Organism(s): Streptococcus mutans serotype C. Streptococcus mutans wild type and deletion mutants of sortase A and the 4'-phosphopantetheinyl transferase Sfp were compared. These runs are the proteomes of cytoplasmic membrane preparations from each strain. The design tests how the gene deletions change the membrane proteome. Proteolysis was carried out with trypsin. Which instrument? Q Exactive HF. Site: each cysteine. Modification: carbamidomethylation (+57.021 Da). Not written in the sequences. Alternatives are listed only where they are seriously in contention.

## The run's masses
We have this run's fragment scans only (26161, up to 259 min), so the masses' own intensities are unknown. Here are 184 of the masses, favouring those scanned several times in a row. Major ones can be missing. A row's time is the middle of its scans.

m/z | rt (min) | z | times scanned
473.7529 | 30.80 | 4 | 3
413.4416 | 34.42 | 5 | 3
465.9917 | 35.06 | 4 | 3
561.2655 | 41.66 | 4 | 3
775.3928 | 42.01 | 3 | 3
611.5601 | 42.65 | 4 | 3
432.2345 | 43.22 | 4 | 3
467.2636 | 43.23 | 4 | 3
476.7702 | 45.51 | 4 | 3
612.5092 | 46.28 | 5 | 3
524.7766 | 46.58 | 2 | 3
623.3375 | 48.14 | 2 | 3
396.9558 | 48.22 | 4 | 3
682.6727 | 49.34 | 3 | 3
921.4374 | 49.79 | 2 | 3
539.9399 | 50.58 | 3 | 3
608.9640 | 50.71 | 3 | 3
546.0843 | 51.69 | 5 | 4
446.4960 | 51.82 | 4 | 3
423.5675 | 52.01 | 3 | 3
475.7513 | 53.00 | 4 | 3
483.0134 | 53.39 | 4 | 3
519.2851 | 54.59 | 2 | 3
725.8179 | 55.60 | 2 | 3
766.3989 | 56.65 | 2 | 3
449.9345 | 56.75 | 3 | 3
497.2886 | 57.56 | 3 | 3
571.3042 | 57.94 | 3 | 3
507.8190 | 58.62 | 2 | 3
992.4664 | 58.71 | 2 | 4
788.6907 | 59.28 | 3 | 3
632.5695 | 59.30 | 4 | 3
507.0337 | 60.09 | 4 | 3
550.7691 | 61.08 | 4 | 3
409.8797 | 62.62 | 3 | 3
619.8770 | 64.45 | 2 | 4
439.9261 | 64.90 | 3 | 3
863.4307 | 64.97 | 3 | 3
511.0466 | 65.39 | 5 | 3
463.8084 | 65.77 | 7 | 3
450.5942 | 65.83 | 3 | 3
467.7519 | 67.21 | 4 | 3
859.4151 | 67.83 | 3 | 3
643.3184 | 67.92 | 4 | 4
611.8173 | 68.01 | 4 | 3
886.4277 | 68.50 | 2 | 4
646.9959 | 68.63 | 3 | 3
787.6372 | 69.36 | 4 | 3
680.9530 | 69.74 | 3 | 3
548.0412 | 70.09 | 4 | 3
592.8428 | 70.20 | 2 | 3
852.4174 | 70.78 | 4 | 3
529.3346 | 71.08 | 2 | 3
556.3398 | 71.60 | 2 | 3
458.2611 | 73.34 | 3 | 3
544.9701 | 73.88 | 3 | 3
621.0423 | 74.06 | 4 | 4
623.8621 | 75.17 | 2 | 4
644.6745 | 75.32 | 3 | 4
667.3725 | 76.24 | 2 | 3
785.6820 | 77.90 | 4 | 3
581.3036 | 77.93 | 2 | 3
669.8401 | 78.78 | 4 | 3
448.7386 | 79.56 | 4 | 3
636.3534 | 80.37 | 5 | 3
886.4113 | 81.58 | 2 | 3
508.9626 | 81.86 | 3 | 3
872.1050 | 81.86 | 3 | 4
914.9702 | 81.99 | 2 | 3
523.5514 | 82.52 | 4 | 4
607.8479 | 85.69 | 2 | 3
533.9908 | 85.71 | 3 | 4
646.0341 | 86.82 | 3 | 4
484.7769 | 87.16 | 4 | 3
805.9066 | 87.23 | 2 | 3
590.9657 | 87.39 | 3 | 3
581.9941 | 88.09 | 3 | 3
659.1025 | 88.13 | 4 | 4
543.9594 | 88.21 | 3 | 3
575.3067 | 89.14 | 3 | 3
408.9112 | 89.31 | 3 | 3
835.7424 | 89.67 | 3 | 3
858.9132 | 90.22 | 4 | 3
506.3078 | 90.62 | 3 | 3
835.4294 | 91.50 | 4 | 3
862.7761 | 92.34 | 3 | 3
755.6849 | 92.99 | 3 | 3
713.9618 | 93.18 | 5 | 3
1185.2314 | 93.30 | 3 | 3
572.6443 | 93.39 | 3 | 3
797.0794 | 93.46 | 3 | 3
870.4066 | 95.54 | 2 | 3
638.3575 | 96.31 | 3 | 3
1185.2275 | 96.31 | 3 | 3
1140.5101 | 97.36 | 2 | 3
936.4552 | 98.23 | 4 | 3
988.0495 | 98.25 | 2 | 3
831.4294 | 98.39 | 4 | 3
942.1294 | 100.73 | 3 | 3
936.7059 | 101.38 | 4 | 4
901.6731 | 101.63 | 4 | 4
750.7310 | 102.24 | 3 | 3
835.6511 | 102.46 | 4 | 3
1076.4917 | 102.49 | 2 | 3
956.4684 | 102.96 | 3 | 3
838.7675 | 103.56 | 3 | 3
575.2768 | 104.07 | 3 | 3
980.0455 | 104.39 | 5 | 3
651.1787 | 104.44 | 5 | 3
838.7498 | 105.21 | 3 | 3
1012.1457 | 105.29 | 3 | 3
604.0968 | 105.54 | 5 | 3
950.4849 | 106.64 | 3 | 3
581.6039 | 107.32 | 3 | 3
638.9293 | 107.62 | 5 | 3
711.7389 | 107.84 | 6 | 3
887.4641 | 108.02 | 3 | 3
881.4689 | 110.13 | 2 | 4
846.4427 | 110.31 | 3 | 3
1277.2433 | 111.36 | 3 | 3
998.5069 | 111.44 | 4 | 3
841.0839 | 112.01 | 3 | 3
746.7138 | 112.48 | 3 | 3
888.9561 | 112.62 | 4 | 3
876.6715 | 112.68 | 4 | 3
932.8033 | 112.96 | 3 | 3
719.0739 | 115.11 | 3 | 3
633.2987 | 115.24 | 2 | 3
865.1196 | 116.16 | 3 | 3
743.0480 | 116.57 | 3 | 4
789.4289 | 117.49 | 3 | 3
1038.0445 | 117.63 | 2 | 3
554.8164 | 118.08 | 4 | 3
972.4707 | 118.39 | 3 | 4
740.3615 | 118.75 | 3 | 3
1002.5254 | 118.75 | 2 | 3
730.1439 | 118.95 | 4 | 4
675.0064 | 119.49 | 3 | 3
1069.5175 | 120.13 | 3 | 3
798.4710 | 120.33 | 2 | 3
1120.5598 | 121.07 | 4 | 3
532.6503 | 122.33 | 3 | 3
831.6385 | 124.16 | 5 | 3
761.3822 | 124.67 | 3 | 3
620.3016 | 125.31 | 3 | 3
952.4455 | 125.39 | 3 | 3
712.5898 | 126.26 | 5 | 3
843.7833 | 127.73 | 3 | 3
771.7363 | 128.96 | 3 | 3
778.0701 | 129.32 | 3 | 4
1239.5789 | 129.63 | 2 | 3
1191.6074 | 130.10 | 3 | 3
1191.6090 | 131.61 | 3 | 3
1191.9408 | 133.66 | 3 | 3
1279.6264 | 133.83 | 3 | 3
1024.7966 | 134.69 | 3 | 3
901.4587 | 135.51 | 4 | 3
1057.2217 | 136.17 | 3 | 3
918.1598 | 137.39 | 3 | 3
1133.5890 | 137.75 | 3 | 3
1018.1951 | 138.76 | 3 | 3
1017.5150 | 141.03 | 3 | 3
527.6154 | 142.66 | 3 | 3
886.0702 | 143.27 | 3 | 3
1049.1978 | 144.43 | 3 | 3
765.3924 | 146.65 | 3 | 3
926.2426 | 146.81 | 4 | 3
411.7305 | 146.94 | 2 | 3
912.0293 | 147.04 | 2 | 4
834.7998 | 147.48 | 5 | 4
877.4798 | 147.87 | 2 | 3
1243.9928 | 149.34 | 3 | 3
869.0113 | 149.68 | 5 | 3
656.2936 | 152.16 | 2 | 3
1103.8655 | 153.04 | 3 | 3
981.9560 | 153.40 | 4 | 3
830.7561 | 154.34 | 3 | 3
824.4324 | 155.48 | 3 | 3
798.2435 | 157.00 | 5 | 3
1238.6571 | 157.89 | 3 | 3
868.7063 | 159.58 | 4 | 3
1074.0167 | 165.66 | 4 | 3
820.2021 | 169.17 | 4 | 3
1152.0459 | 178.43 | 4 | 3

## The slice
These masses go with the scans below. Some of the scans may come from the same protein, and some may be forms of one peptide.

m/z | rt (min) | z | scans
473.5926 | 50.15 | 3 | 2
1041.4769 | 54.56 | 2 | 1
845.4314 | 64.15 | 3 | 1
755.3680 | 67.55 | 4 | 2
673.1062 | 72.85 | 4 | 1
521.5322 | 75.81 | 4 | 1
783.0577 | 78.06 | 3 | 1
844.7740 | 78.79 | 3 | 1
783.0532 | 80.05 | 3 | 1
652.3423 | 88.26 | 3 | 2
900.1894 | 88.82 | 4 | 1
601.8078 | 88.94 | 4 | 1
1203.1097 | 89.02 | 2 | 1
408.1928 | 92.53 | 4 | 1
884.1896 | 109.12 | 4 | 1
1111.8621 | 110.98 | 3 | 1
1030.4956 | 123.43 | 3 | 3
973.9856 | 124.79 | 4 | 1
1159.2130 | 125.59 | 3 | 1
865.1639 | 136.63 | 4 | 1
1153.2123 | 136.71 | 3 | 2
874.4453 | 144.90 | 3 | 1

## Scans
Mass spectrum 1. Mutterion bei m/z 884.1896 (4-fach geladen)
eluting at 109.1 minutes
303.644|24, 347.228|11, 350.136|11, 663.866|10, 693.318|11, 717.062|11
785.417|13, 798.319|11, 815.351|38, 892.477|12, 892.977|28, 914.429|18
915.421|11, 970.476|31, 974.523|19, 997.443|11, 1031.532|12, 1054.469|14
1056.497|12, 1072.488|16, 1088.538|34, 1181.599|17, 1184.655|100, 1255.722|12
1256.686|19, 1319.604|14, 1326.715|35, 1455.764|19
Top hit: ITDANGNEVTGVSVDNYTNLEAAPQEIRDVLSK with an M+1 precursor (0.90)
Source protein: Major cell-surface adhesin PAc (pac, P11657) (or a close relative)
Explained peaks: y3 at 347.228, y12^2+ at 663.866, b8-NH3 at 798.319, b8 at 815.351, y16^2+ at 892.477, y16^2+ iso1 at 892.977, b9 at 914.429, b10-H2O at 997.443, b11-H2O at 1054.469, b11 at 1072.488, y19^2+ at 1088.538, y21^2+ at 1181.599, y10 at 1184.655, y11 at 1255.722, y12 at 1326.715, y13 at 1455.764

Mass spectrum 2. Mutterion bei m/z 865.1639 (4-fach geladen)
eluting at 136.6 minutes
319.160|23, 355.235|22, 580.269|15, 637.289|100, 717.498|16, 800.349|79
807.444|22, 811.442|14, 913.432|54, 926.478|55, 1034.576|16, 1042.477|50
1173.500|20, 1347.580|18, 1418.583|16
Top hit: ILQLDDLDITNLEQSNDVASSMELYGNFGDK (0.90)
Source protein: Major cell-surface adhesin PAc (pac, P11657) (or a close relative)
Explained peaks: y3 at 319.160, b3 at 355.235, y5 at 580.269, y6 at 637.289, y7 at 800.349, b7 at 811.442, y8 at 913.432, b8 at 926.478, y9 at 1042.477, y10 at 1173.500, y12 at 1347.580

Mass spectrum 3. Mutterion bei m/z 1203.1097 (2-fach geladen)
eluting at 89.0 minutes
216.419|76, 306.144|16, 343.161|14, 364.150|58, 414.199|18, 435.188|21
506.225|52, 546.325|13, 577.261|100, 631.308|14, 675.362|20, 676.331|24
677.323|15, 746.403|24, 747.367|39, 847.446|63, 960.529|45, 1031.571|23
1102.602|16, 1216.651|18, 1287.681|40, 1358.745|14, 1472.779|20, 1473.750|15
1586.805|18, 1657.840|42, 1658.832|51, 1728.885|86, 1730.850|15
Top hit: AAYEAAVAANNAANAALTAENTAIK with an M+1 precursor (0.90)
Source protein: Major cell-surface adhesin PAc (pac, P11657) (or a close relative)
Explained peaks: b3 at 306.144, internal AYE at 364.150, b4 at 435.188, b5 at 506.225, y5 at 546.325, b6 at 577.261, y6 at 675.362, b7 at 676.331, y7 at 746.403, b8 at 747.367, y8 at 847.446, y9 at 960.529, y10 at 1031.571, y11 at 1102.602, y12 at 1216.651, y13 at 1287.681, y14 at 1358.745, y15 at 1472.779, y16 at 1586.805, y17 at 1657.840, b18 at 1658.832, y18 at 1728.885

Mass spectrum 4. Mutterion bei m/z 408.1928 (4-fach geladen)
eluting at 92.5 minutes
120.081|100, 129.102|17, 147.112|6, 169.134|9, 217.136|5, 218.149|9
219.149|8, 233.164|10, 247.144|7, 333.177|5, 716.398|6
Top hit: VFADETTTTSDVDTK (0.30); alternatively other (0.70)
Source protein: Major cell-surface adhesin PAc (pac, P11657) (or a close relative), if the peptide is right
Explained peaks: Imm-F at 120.081, y1-H2O at 129.102, y1 at 147.112, a2 at 219.149, b2 at 247.144

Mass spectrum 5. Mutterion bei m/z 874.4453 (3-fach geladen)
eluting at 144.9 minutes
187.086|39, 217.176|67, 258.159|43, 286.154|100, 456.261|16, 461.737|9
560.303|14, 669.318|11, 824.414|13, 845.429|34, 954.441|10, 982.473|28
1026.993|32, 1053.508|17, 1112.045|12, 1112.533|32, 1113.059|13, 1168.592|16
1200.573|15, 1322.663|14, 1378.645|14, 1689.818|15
Top hit: no peptide assigned

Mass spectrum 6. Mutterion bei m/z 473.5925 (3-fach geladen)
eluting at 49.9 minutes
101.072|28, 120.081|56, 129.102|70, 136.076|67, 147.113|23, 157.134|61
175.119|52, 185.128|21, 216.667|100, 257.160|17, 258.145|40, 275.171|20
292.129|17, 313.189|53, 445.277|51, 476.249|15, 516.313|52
Top hit: LAQYQADLAAVQK (0.99)
Source protein: Major cell-surface adhesin PAc (pac, P11657) (or a close relative)
Explained peaks: Imm-Q at 101.072, y1-H2O at 129.102, Imm-Y at 136.076, y1 at 147.113, a2 at 157.134, b2 at 185.128, y2-H2O at 257.160, y2-NH3 at 258.145, y2 at 275.171, internal QY at 292.129, b3 at 313.189, y4 at 445.277, b4 at 476.249, y5 at 516.313

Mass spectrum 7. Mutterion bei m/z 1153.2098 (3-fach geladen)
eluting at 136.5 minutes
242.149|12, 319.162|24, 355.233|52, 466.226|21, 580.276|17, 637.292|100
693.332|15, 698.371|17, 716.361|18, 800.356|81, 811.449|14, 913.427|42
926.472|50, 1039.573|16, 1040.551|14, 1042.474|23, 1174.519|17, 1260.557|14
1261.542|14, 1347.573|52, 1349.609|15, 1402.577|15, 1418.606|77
Same neutral mass as scan 2, in a different charge state and at about the same time. Shared peaks include that scan's b8, y3, y5, y6, y7, y8, y9 and y12.
Top hit: ILQLDDLDITNLEQSNDVASSMELYGNFGDK (0.99)
Source protein: Major cell-surface adhesin PAc (pac, P11657) (or a close relative)
Explained peaks: internal LQ at 242.149, y3 at 319.162, b3 at 355.233, y4 at 466.226, y5 at 580.276, y6 at 637.292, b6 at 698.371, y7 at 800.356, b7 at 811.449, y8 at 913.427, b8 at 926.472, b9 at 1039.573, y9 at 1042.474, y11 at 1260.557, y12 at 1347.573, y13 at 1418.606

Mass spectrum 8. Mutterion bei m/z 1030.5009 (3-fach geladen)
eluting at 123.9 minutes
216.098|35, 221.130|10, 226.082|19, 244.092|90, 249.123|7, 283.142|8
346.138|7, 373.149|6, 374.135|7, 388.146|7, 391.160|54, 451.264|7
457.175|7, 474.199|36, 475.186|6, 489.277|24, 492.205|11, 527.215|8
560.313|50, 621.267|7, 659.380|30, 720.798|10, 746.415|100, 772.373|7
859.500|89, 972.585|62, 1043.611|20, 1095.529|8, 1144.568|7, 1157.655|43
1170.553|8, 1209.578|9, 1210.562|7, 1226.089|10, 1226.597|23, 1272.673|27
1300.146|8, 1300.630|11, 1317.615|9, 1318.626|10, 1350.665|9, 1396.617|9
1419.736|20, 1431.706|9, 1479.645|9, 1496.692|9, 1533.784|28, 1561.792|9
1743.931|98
Top hit: NEFTFYDEDGKPINFDNALLSVASLNR (0.99)
Source protein: a variant or close relative of Major cell-surface adhesin PAc (pac, P11657)
Explained peaks: a2 at 216.098, b2-H2O at 226.082, b2 at 244.092, internal FT at 249.123, b3-H2O at 373.149, b3-NH3 at 374.135, b3 at 391.160, b4-H2O at 474.199, b4-NH3 at 475.186, y4 at 489.277, b4 at 492.205, y5 at 560.313, b5-H2O at 621.267, y6 at 659.380, y7 at 746.415, y8 at 859.500, y9 at 972.585, y10 at 1043.611, y21^2+ at 1144.568, y11 at 1157.655, y22^2+ at 1226.089, y22^2+ iso1 at 1226.597, y12 at 1272.673, y13 at 1419.736, y14 at 1533.784, y16 at 1743.931
Apparently also in the isolation window: LQMDLLGHDFFIYTDANDNTTNVLYR, charge 3, m/z 1030.49; its peaks: y3 at 451.264, b10 at 1170.553, y10 at 1209.578, b11 at 1317.615, y13 at 1496.692

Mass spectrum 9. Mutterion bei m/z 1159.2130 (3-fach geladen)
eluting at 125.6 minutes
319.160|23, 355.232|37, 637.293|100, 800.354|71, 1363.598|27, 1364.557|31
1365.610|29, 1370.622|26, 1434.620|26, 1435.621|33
Top hit: ILQLDDLDITNLEQSNDVASSM(ox)ELYGNFGDK with an M+2 precursor (0.40); alternatively ILQLDDLDITN(deam)LEQSNDVASSM(ox)ELYGNFGDK with an M+1 precursor (0.10); alternatively ILQLDDLDITNLEQSN(deam)DVASSM(ox)ELYGNFGDK with an M+1 precursor (0.05); alternatively other (0.45)
Either deamidation, or the instrument picked a heavier isotope.
Source protein: Major cell-surface adhesin PAc (pac, P11657) (or a close relative), if the peptide is right
Explained peaks under the best match: y3 at 319.160, b3 at 355.232, y6 at 637.293, y7 at 800.354, y12 at 1363.598, y13-CH4SO at 1370.622, y13 at 1434.620, y13 iso1 at 1435.621

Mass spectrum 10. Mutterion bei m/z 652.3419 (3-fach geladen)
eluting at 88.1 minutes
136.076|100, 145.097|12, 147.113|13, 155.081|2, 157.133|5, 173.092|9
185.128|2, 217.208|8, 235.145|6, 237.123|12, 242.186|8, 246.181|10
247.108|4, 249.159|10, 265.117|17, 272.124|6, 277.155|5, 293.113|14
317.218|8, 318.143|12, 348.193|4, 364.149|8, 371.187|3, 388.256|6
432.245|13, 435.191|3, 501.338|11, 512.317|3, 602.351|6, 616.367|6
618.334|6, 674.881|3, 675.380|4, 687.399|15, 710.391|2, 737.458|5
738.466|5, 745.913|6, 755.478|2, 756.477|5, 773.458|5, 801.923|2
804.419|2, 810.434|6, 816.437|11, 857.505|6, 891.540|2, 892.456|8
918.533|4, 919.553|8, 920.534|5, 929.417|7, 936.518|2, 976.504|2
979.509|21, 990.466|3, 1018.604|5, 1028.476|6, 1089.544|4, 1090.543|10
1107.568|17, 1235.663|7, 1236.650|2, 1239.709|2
Top hit: ATYEAALKQYEADLAAVK (0.99)
Source protein: Major cell-surface adhesin PAc (pac, P11657) (or a close relative)
Explained peaks: Imm-Y at 136.076, a2 at 145.097, y1 at 147.113, b2-H2O at 155.081, internal AL-CO at 157.133, b2 at 173.092, internal AL at 185.128, internal TY-CO at 237.123, internal LK at 242.186, y2 at 246.181, internal TY-H2O at 247.108, internal TY at 265.117, internal EAA at 272.124, internal YE at 293.113, y3 at 317.218, b3-H2O at 318.143, internal YEA at 364.149, y4 at 388.256, y5 at 501.338, y6 at 616.367, y11^2+ at 618.334, y12^2+ at 674.881, y12^2+ iso1 at 675.380, y7 at 687.399, y13^2+ at 710.391, y14^2+ at 745.913, y15-NH3^2+ at 801.923, y15^2+ at 810.434, y8 at 816.437, b9 at 976.504, y9 at 979.509, y10-H2O at 1089.544, y10-NH3 at 1090.543, y10 at 1107.568, y11 at 1235.663
Apparently also in the isolation window: RVVVSLTYVYGIGLPTSK, charge 3, m/z 651.38; its peaks: y4 at 432.245, y6 at 602.351, b7 at 755.478, b8 at 918.533

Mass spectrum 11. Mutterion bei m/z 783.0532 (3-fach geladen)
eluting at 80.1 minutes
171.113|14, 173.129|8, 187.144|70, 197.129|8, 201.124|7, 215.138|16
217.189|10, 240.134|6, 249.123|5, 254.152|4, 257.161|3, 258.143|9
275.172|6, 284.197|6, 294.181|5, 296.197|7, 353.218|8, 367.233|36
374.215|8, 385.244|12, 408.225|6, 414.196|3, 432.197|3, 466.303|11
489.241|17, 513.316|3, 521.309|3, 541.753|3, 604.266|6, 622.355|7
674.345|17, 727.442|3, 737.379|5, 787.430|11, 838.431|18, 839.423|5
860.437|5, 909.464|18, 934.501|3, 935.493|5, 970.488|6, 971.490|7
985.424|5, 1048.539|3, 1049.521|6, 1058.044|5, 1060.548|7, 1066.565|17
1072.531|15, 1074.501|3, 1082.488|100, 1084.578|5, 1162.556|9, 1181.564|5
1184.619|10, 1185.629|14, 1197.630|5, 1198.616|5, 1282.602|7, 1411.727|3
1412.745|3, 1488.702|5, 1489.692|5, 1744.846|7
Top hit: ISGSSIGEKN(deam)GMIYATDTLNFK (0.90)
Source protein: Major cell-surface adhesin PAc (pac, P11657)
Explained peaks: a2 at 173.129, b2 at 201.124, b3-H2O at 240.134, b3 at 258.143, y2 at 294.181, y3 at 408.225, b5-H2O at 414.196, y4 at 521.309, y5 at 622.355, y6 at 737.379, y7 at 838.431, y8 at 909.464, y9 at 1072.531, y13 at 1488.702, y13 iso1 at 1489.692

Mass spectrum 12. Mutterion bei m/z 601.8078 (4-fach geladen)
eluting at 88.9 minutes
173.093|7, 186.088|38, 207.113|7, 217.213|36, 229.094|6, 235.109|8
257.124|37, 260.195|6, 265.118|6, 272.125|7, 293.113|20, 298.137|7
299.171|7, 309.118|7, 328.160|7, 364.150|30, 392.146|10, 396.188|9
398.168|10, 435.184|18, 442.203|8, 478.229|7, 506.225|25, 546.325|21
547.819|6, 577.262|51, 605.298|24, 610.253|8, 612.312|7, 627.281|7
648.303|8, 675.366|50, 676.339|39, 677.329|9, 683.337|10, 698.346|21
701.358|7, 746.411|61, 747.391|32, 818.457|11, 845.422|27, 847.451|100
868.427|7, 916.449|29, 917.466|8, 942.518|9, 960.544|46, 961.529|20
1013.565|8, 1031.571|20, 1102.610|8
Top hit: AAYEAAVAANNAANAALTAENTAIK (0.99)
Source protein: Major cell-surface adhesin PAc (pac, P11657) (or a close relative)
Explained peaks: internal TA at 173.093, internal AN at 186.088, internal AY-CO at 207.113, internal NN at 229.094, internal AY at 235.109, internal AAN at 257.124, y2 at 260.195, internal YE-CO at 265.118, internal EAA at 272.125, internal YE at 293.113, internal AANA at 328.160, internal AYE at 364.150, b4 at 435.184, a5 at 478.229, b5 at 506.225, y5 at 546.325, b6 at 577.262, y6 at 675.366, b7 at 676.339, y7 at 746.411, y8 at 847.451, y9-H2O at 942.518, y9 at 960.544, y10-H2O at 1013.565, y10 at 1031.571, y11 at 1102.610

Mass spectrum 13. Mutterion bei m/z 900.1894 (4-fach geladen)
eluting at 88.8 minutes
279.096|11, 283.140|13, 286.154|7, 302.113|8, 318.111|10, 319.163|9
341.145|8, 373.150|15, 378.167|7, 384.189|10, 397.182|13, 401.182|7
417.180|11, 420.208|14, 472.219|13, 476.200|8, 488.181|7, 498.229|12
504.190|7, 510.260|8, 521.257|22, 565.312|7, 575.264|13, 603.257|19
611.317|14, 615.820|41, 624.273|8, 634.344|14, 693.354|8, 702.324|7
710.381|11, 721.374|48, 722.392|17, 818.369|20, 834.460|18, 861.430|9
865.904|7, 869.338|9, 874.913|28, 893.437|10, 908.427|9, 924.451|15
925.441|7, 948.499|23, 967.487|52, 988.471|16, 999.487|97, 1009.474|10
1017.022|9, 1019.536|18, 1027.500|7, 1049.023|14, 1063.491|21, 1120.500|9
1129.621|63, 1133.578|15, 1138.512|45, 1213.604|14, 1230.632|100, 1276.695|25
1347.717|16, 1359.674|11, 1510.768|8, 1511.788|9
Top hit: HKNEDGNLTEPSAQNLVYDLEPNANLSLTTDGK (0.99)
Source protein: Major cell-surface adhesin PAc (pac, P11657) (or a close relative)
Explained peaks: internal YD at 279.096, internal PNA at 283.140, y3 at 319.163, internal EPN at 341.145, internal VYD at 378.167, internal PSAQ at 384.189, internal PNAN at 397.182, y4 at 420.208, internal PSAQN at 498.229, y5 at 521.257, internal PSAQNL at 611.317, y12^2+ at 615.820, b5 at 624.273, y6 at 634.344, y7 at 721.374, b15^2+ at 818.369, y8 at 834.460, b16-H2O^2+ at 865.904, b16^2+ at 874.913, b8 at 908.427, b17^2+ at 924.451, y9 at 948.499, b9 at 1009.474, y10 at 1019.536, b19^2+ at 1063.491, b10-H2O at 1120.500, y11 at 1133.578, b10 at 1138.512, y12-NH3 at 1213.604, y12 at 1230.632, y13 at 1359.674
Apparently also in the isolation window: VMADWVPDQM(ox)YAFPEKEVVTATR, charge 3, m/z 900.43; its peaks: b4 at 417.180, b5 at 603.257, b6 at 702.324, y10 at 1129.621, y11 at 1276.695, y12 at 1347.717

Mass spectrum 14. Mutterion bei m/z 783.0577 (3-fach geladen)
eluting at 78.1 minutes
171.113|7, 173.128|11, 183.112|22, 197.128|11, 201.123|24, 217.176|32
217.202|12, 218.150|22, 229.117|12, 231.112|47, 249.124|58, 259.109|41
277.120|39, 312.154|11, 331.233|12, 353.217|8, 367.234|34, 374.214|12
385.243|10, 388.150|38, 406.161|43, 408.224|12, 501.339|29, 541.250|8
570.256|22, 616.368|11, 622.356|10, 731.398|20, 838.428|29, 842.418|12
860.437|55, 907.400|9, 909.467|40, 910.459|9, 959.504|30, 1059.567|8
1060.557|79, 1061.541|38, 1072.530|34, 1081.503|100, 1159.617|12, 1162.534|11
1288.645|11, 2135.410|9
Same precursor as scan 11, but 2 min earlier. Shared peaks include scan 11's b2, y3, y5, y7, y8 and y9.
Top hit: ISGSSIGEKN(deam)GMIYATDTLNFK (0.80); alternatively ISGSSIGEKNGMIYATDTLNFK with an M+1 precursor (0.10)
Either deamidation, or the instrument picked a heavier isotope.
Source protein: Major cell-surface adhesin PAc (pac, P11657)
Explained peaks under the best match: a2 at 173.128, b2-H2O at 183.112, b2 at 201.123, y3 at 408.224, y5 at 622.356, y7 at 838.428, b9-NH3 at 842.418, y8 at 909.467, y9 at 1072.530, b12 at 1162.534

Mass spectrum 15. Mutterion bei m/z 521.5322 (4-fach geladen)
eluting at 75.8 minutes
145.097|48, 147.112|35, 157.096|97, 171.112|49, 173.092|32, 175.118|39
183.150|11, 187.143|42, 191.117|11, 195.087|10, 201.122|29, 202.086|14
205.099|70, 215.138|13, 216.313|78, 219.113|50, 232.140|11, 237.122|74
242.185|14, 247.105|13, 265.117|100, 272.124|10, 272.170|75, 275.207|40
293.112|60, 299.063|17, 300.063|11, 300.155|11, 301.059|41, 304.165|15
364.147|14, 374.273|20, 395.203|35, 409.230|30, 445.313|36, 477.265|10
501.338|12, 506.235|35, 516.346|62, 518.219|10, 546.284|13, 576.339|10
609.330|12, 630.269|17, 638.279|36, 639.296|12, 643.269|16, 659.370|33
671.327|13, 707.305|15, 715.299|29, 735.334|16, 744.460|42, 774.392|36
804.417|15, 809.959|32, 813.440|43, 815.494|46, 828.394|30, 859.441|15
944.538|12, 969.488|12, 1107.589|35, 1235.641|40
Against scan 10, this peptide measures about 128.10 Da heavier. The peaks in common include scan 10's b2 and y1. Moved by the same mass: scan 10's y2 to 374.273 (y3 here), y3 to 445.313 (y4 here), y4 to 516.346 (y5 here), y6 to 744.460 (y7 here), y7 to 815.494 (y8 here).
Top hit: ATYEAALKQYEADLAAVKK (0.99)
Source protein: Major cell-surface adhesin PAc (pac, P11657) (or a close relative)
Explained peaks: a2 at 145.097, y1 at 147.112, b2 at 173.092, internal EAA at 272.124, y2 at 275.207, internal ADL at 300.155, internal YEA at 364.147, y3 at 374.273, y4 at 445.313, y5 at 516.346, b5-H2O at 518.219, y11-H2O^2+ at 609.330, y7 at 744.460, y15^2+ at 809.959, y8 at 815.494, y9 at 944.538, y10 at 1107.589, y11 at 1235.641

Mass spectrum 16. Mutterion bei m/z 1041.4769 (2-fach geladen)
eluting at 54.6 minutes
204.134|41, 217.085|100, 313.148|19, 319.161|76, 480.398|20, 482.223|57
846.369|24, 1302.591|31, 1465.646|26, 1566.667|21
Top hit: GQSATATYTNLQNSYYN(deam)GK (0.90)
Source protein: Major cell-surface adhesin PAc (pac, P11657) (or a close relative)
Explained peaks: y2 at 204.134, y3 at 319.161, y4 at 482.223, y7 at 846.369, y11 at 1302.591, y12 at 1465.646

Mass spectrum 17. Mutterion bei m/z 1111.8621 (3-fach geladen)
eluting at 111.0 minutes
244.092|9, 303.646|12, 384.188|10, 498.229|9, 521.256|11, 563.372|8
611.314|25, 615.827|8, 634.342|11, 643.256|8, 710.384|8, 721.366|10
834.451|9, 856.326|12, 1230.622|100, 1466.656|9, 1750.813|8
Top hit: NEDGNLTEPSAQNLVYDLEPNANLSLTTDGK with an M+1 precursor (0.45); alternatively NEDGNLTEPSAQN(deam)LVYDLEPNANLSLTTDGK (0.05); alternatively NEDGN(deam)LTEPSAQNLVYDLEPNANLSLTTDGK (0.05); alternatively other (0.45)
Either deamidation, or the instrument picked a heavier isotope.
Source protein: Major cell-surface adhesin PAc (pac, P11657) (or a close relative), if the peptide is right
Explained peaks under the best match: b2 at 244.092, internal PSAQ at 384.188, internal PSAQN at 498.229, y5 at 521.256, internal PSAQNL at 611.314, y12^2+ at 615.827, y6 at 634.342, b6 at 643.256, y7 at 721.366, y8 at 834.451, b8-NH3 at 856.326, y12 at 1230.622, b14-NH3 at 1466.656

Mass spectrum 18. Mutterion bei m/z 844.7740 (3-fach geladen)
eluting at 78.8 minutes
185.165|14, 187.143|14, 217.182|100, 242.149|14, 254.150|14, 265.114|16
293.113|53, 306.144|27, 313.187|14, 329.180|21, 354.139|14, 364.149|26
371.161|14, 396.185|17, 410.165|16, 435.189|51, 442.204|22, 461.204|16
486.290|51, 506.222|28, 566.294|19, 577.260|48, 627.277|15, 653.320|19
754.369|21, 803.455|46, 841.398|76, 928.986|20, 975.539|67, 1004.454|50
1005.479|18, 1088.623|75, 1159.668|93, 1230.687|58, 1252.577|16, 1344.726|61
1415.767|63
Against scan 12, this peptide measures about 128.10 Da heavier. The peaks in common include scan 12's b4, b5 and b6. Moved by the same mass: scan 12's y6 to 803.455 (y7 here), y8 to 975.539 (y9 here), y9 to 1088.623 (y10 here), y10 to 1159.668 (y11 here), y11 to 1230.687 (y12 here).
Top hit: AAYEAAVAANNAANAALTAENTAIKK (0.90)
Source protein: Major cell-surface adhesin PAc (pac, P11657) (or a close relative)
Explained peaks: internal AAV at 242.149, internal YE-CO at 265.114, internal YE at 293.113, b3 at 306.144, internal AAVA at 313.187, internal AYE at 364.149, b4 at 435.189, b5 at 506.222, b6 at 577.260, y7 at 803.455, y19^2+ at 928.986, y9 at 975.539, y10 at 1088.623, y11 at 1159.668, y12 at 1230.687, y13 at 1344.726, y14 at 1415.767
Apparently also in the isolation window: EASTGFVNDGNGMTFYSTSGYQAK, charge 3, m/z 844.70; its peaks: y6 at 653.320, y7 at 754.369, y8 at 841.398, y11 at 1252.577

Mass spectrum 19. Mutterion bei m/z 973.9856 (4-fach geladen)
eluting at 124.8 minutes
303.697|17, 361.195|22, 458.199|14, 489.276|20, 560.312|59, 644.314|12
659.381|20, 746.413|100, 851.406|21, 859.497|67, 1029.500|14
Against scan 8, the neutral mass is about 803.43 Da heavier. The peaks in common include that scan's y4, y5, y6, y7 and y8.
Top hit: NTSIFIKNEFTFYDEDGKPINFDNALLSVASLNR (0.60); alternatively other (0.40)
Source protein: a variant or close relative of Major cell-surface adhesin PAc (pac, P11657), if the peptide is right
Explained peaks: y4 at 489.276, y5 at 560.312, y6 at 659.381, y7 at 746.413, y8 at 859.497

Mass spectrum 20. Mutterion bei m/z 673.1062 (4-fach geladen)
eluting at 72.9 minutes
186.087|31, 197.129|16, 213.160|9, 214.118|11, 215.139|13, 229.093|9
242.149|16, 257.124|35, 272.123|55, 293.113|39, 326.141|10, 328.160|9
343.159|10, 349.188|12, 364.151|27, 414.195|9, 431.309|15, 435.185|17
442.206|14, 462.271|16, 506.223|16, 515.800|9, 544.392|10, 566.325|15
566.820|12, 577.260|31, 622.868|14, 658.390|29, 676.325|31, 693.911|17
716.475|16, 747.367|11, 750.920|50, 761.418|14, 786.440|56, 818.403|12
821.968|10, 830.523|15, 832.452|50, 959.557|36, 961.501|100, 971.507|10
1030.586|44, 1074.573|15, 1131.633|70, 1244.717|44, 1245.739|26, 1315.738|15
Top hit: AAYEAAVAANDAANAALTAENTAIKKR (0.75); alternatively AAYEAAVAANNAANAALTAENTAIKKR with an M+1 precursor (0.20)
The fragments do not clearly separate these candidates.
Source protein: Major cell-surface adhesin PAc (pac, P11657) (or a close relative), if the peptide is right
Explained peaks under the best match: internal AN at 186.087, internal LT-H2O at 197.129, internal LT at 215.139, internal AAV at 242.149, internal AAN at 257.124, internal EAA at 272.123, internal YE at 293.113, internal AANA at 328.160, internal AYE at 364.151, y3 at 431.309, b4 at 435.185, b5 at 506.223, y9^2+ at 515.800, y4 at 544.392, y10^2+ at 566.325, b6 at 577.260, y11^2+ at 622.868, y12^2+ at 658.390, b7 at 676.325, y13^2+ at 693.911, y6 at 716.475, b8 at 747.367, y14^2+ at 750.920, y15^2+ at 786.440, b9 at 818.403, y16^2+ at 821.968, y7 at 830.523, y8 at 959.557, y9 at 1030.586, y10 at 1131.633, y11 at 1244.717

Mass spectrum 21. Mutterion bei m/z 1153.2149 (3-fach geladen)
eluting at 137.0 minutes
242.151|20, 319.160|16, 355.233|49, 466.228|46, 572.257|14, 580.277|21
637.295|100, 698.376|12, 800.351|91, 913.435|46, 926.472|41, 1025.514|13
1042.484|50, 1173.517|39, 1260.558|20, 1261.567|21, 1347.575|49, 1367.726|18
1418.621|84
Same neutral mass as scan 2, in a different charge state and at about the same time. Shared peaks include that scan's y3, y5, y6, y7, y8, y9, y10 and y12.
Top hit: ILQLDDLDITNLEQSNDVASSMELYGNFGDK (0.99)
Source protein: Major cell-surface adhesin PAc (pac, P11657) (or a close relative)
Explained peaks: internal LQ at 242.151, y3 at 319.160, b3 at 355.233, y4 at 466.228, y5 at 580.277, y6 at 637.295, b6 at 698.376, y7 at 800.351, y8 at 913.435, b8 at 926.472, y9 at 1042.484, y10 at 1173.517, y11 at 1260.558, y11 iso1 at 1261.567, y12 at 1347.575, b12 at 1367.726, y13 at 1418.621

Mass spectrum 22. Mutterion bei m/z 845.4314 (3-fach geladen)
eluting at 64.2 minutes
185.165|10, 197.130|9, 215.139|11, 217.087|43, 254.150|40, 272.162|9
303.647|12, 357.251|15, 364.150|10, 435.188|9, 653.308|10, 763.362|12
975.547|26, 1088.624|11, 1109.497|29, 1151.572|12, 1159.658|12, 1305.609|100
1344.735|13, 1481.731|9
Top hit: AAYEAAVAANDAANAALTAENTAIKK with an M+1 precursor (0.35); alternatively AAYEAAVAAN(deam)DAANAALTAENTAIKK (0.25); alternatively other (0.40)
Either deamidation, or the instrument picked a heavier isotope.
Source protein: Major cell-surface adhesin PAc (pac, P11657) (or a close relative), if the peptide is right
Explained peaks under the best match: b4 at 435.188, y9 at 975.547, y10 at 1088.624, y11 at 1159.658, y13 at 1344.735

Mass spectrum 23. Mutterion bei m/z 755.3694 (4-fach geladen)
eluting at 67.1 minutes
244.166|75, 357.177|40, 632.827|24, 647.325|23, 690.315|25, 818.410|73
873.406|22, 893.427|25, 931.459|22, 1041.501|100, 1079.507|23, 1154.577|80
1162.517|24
Top hit: ISGSSIGEKN(deam)GMIYATDTLNFKQGEGGSR (0.35); alternatively ISGSSIGEKNGMIYATDTLNFKQGEGGSR with an M+1 precursor (0.20); alternatively other (0.45)
Either deamidation, or the instrument picked a heavier isotope.
Source protein: Major cell-surface adhesin PAc (pac, P11657), if the peptide is right
Explained peaks under the best match: y12^2+ at 647.325, y7 at 690.315, y8 at 818.410, y10 at 1079.507

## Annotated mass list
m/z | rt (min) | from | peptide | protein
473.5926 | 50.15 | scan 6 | LAQYQADLAAVQK | pac (or a close relative)
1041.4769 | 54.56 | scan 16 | GQSATATYTNLQNSYYN(deam)GK | pac (or a close relative)
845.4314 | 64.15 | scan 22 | AAYEAAVAANDAANAALTAENTAIKK with an M+1 precursor (only a guess) | pac (or a close relative), if the peptide is right
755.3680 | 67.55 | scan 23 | ISGSSIGEKN(deam)GMIYATDTLNFKQGEGGSR (only a guess) | pac, if the peptide is right
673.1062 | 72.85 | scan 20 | AAYEAAVAANDAANAALTAENTAIKKR (uncertain) | pac (or a close relative), if the peptide is right
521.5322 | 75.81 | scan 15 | ATYEAALKQYEADLAAVKK | pac (or a close relative)
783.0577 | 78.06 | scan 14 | ISGSSIGEKN(deam)GMIYATDTLNFK (uncertain) | pac
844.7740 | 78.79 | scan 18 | AAYEAAVAANNAANAALTAENTAIKK | pac (or a close relative)
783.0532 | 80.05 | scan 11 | ISGSSIGEKN(deam)GMIYATDTLNFK | pac
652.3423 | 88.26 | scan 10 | ATYEAALKQYEADLAAVK | pac (or a close relative)
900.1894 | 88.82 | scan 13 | HKNEDGNLTEPSAQNLVYDLEPNANLSLTTDGK | pac (or a close relative)
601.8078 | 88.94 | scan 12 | AAYEAAVAANNAANAALTAENTAIK | pac (or a close relative)
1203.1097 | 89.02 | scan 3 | AAYEAAVAANNAANAALTAENTAIK with an M+1 precursor | pac (or a close relative)
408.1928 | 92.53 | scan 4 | VFADETTTTSDVDTK (only a guess) | pac (or a close relative), if the peptide is right
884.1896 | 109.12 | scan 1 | ITDANGNEVTGVSVDNYTNLEAAPQEIRDVLSK with an M+1 precursor | pac (or a close relative)
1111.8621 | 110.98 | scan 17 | NEDGNLTEPSAQNLVYDLEPNANLSLTTDGK with an M+1 precursor (only a guess) | pac (or a close relative), if the peptide is right
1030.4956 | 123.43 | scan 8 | NEFTFYDEDGKPINFDNALLSVASLNR | a variant or close relative of pac
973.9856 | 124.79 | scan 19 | NTSIFIKNEFTFYDEDGKPINFDNALLSVASLNR (uncertain) | a variant or close relative of pac, if the peptide is right
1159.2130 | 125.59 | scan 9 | ILQLDDLDITNLEQSNDVASSM(ox)ELYGNFGDK with an M+2 precursor (only a guess) | pac (or a close relative), if the peptide is right
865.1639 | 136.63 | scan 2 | ILQLDDLDITNLEQSNDVASSMELYGNFGDK | pac (or a close relative)
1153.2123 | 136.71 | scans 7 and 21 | ILQLDDLDITNLEQSNDVASSMELYGNFGDK | pac (or a close relative)
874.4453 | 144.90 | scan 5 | unknown | -

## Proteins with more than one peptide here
- Scans 1, 2, 3, 6, 7, 8, 10, 11, 12, 13, 14, 15, 16, 18 and 21: 11 peptides of Major cell-surface adhesin PAc (pac, P11657) or of its close relatives. Scans 4, 9, 17, 19, 20, 22 and 23 may belong here too.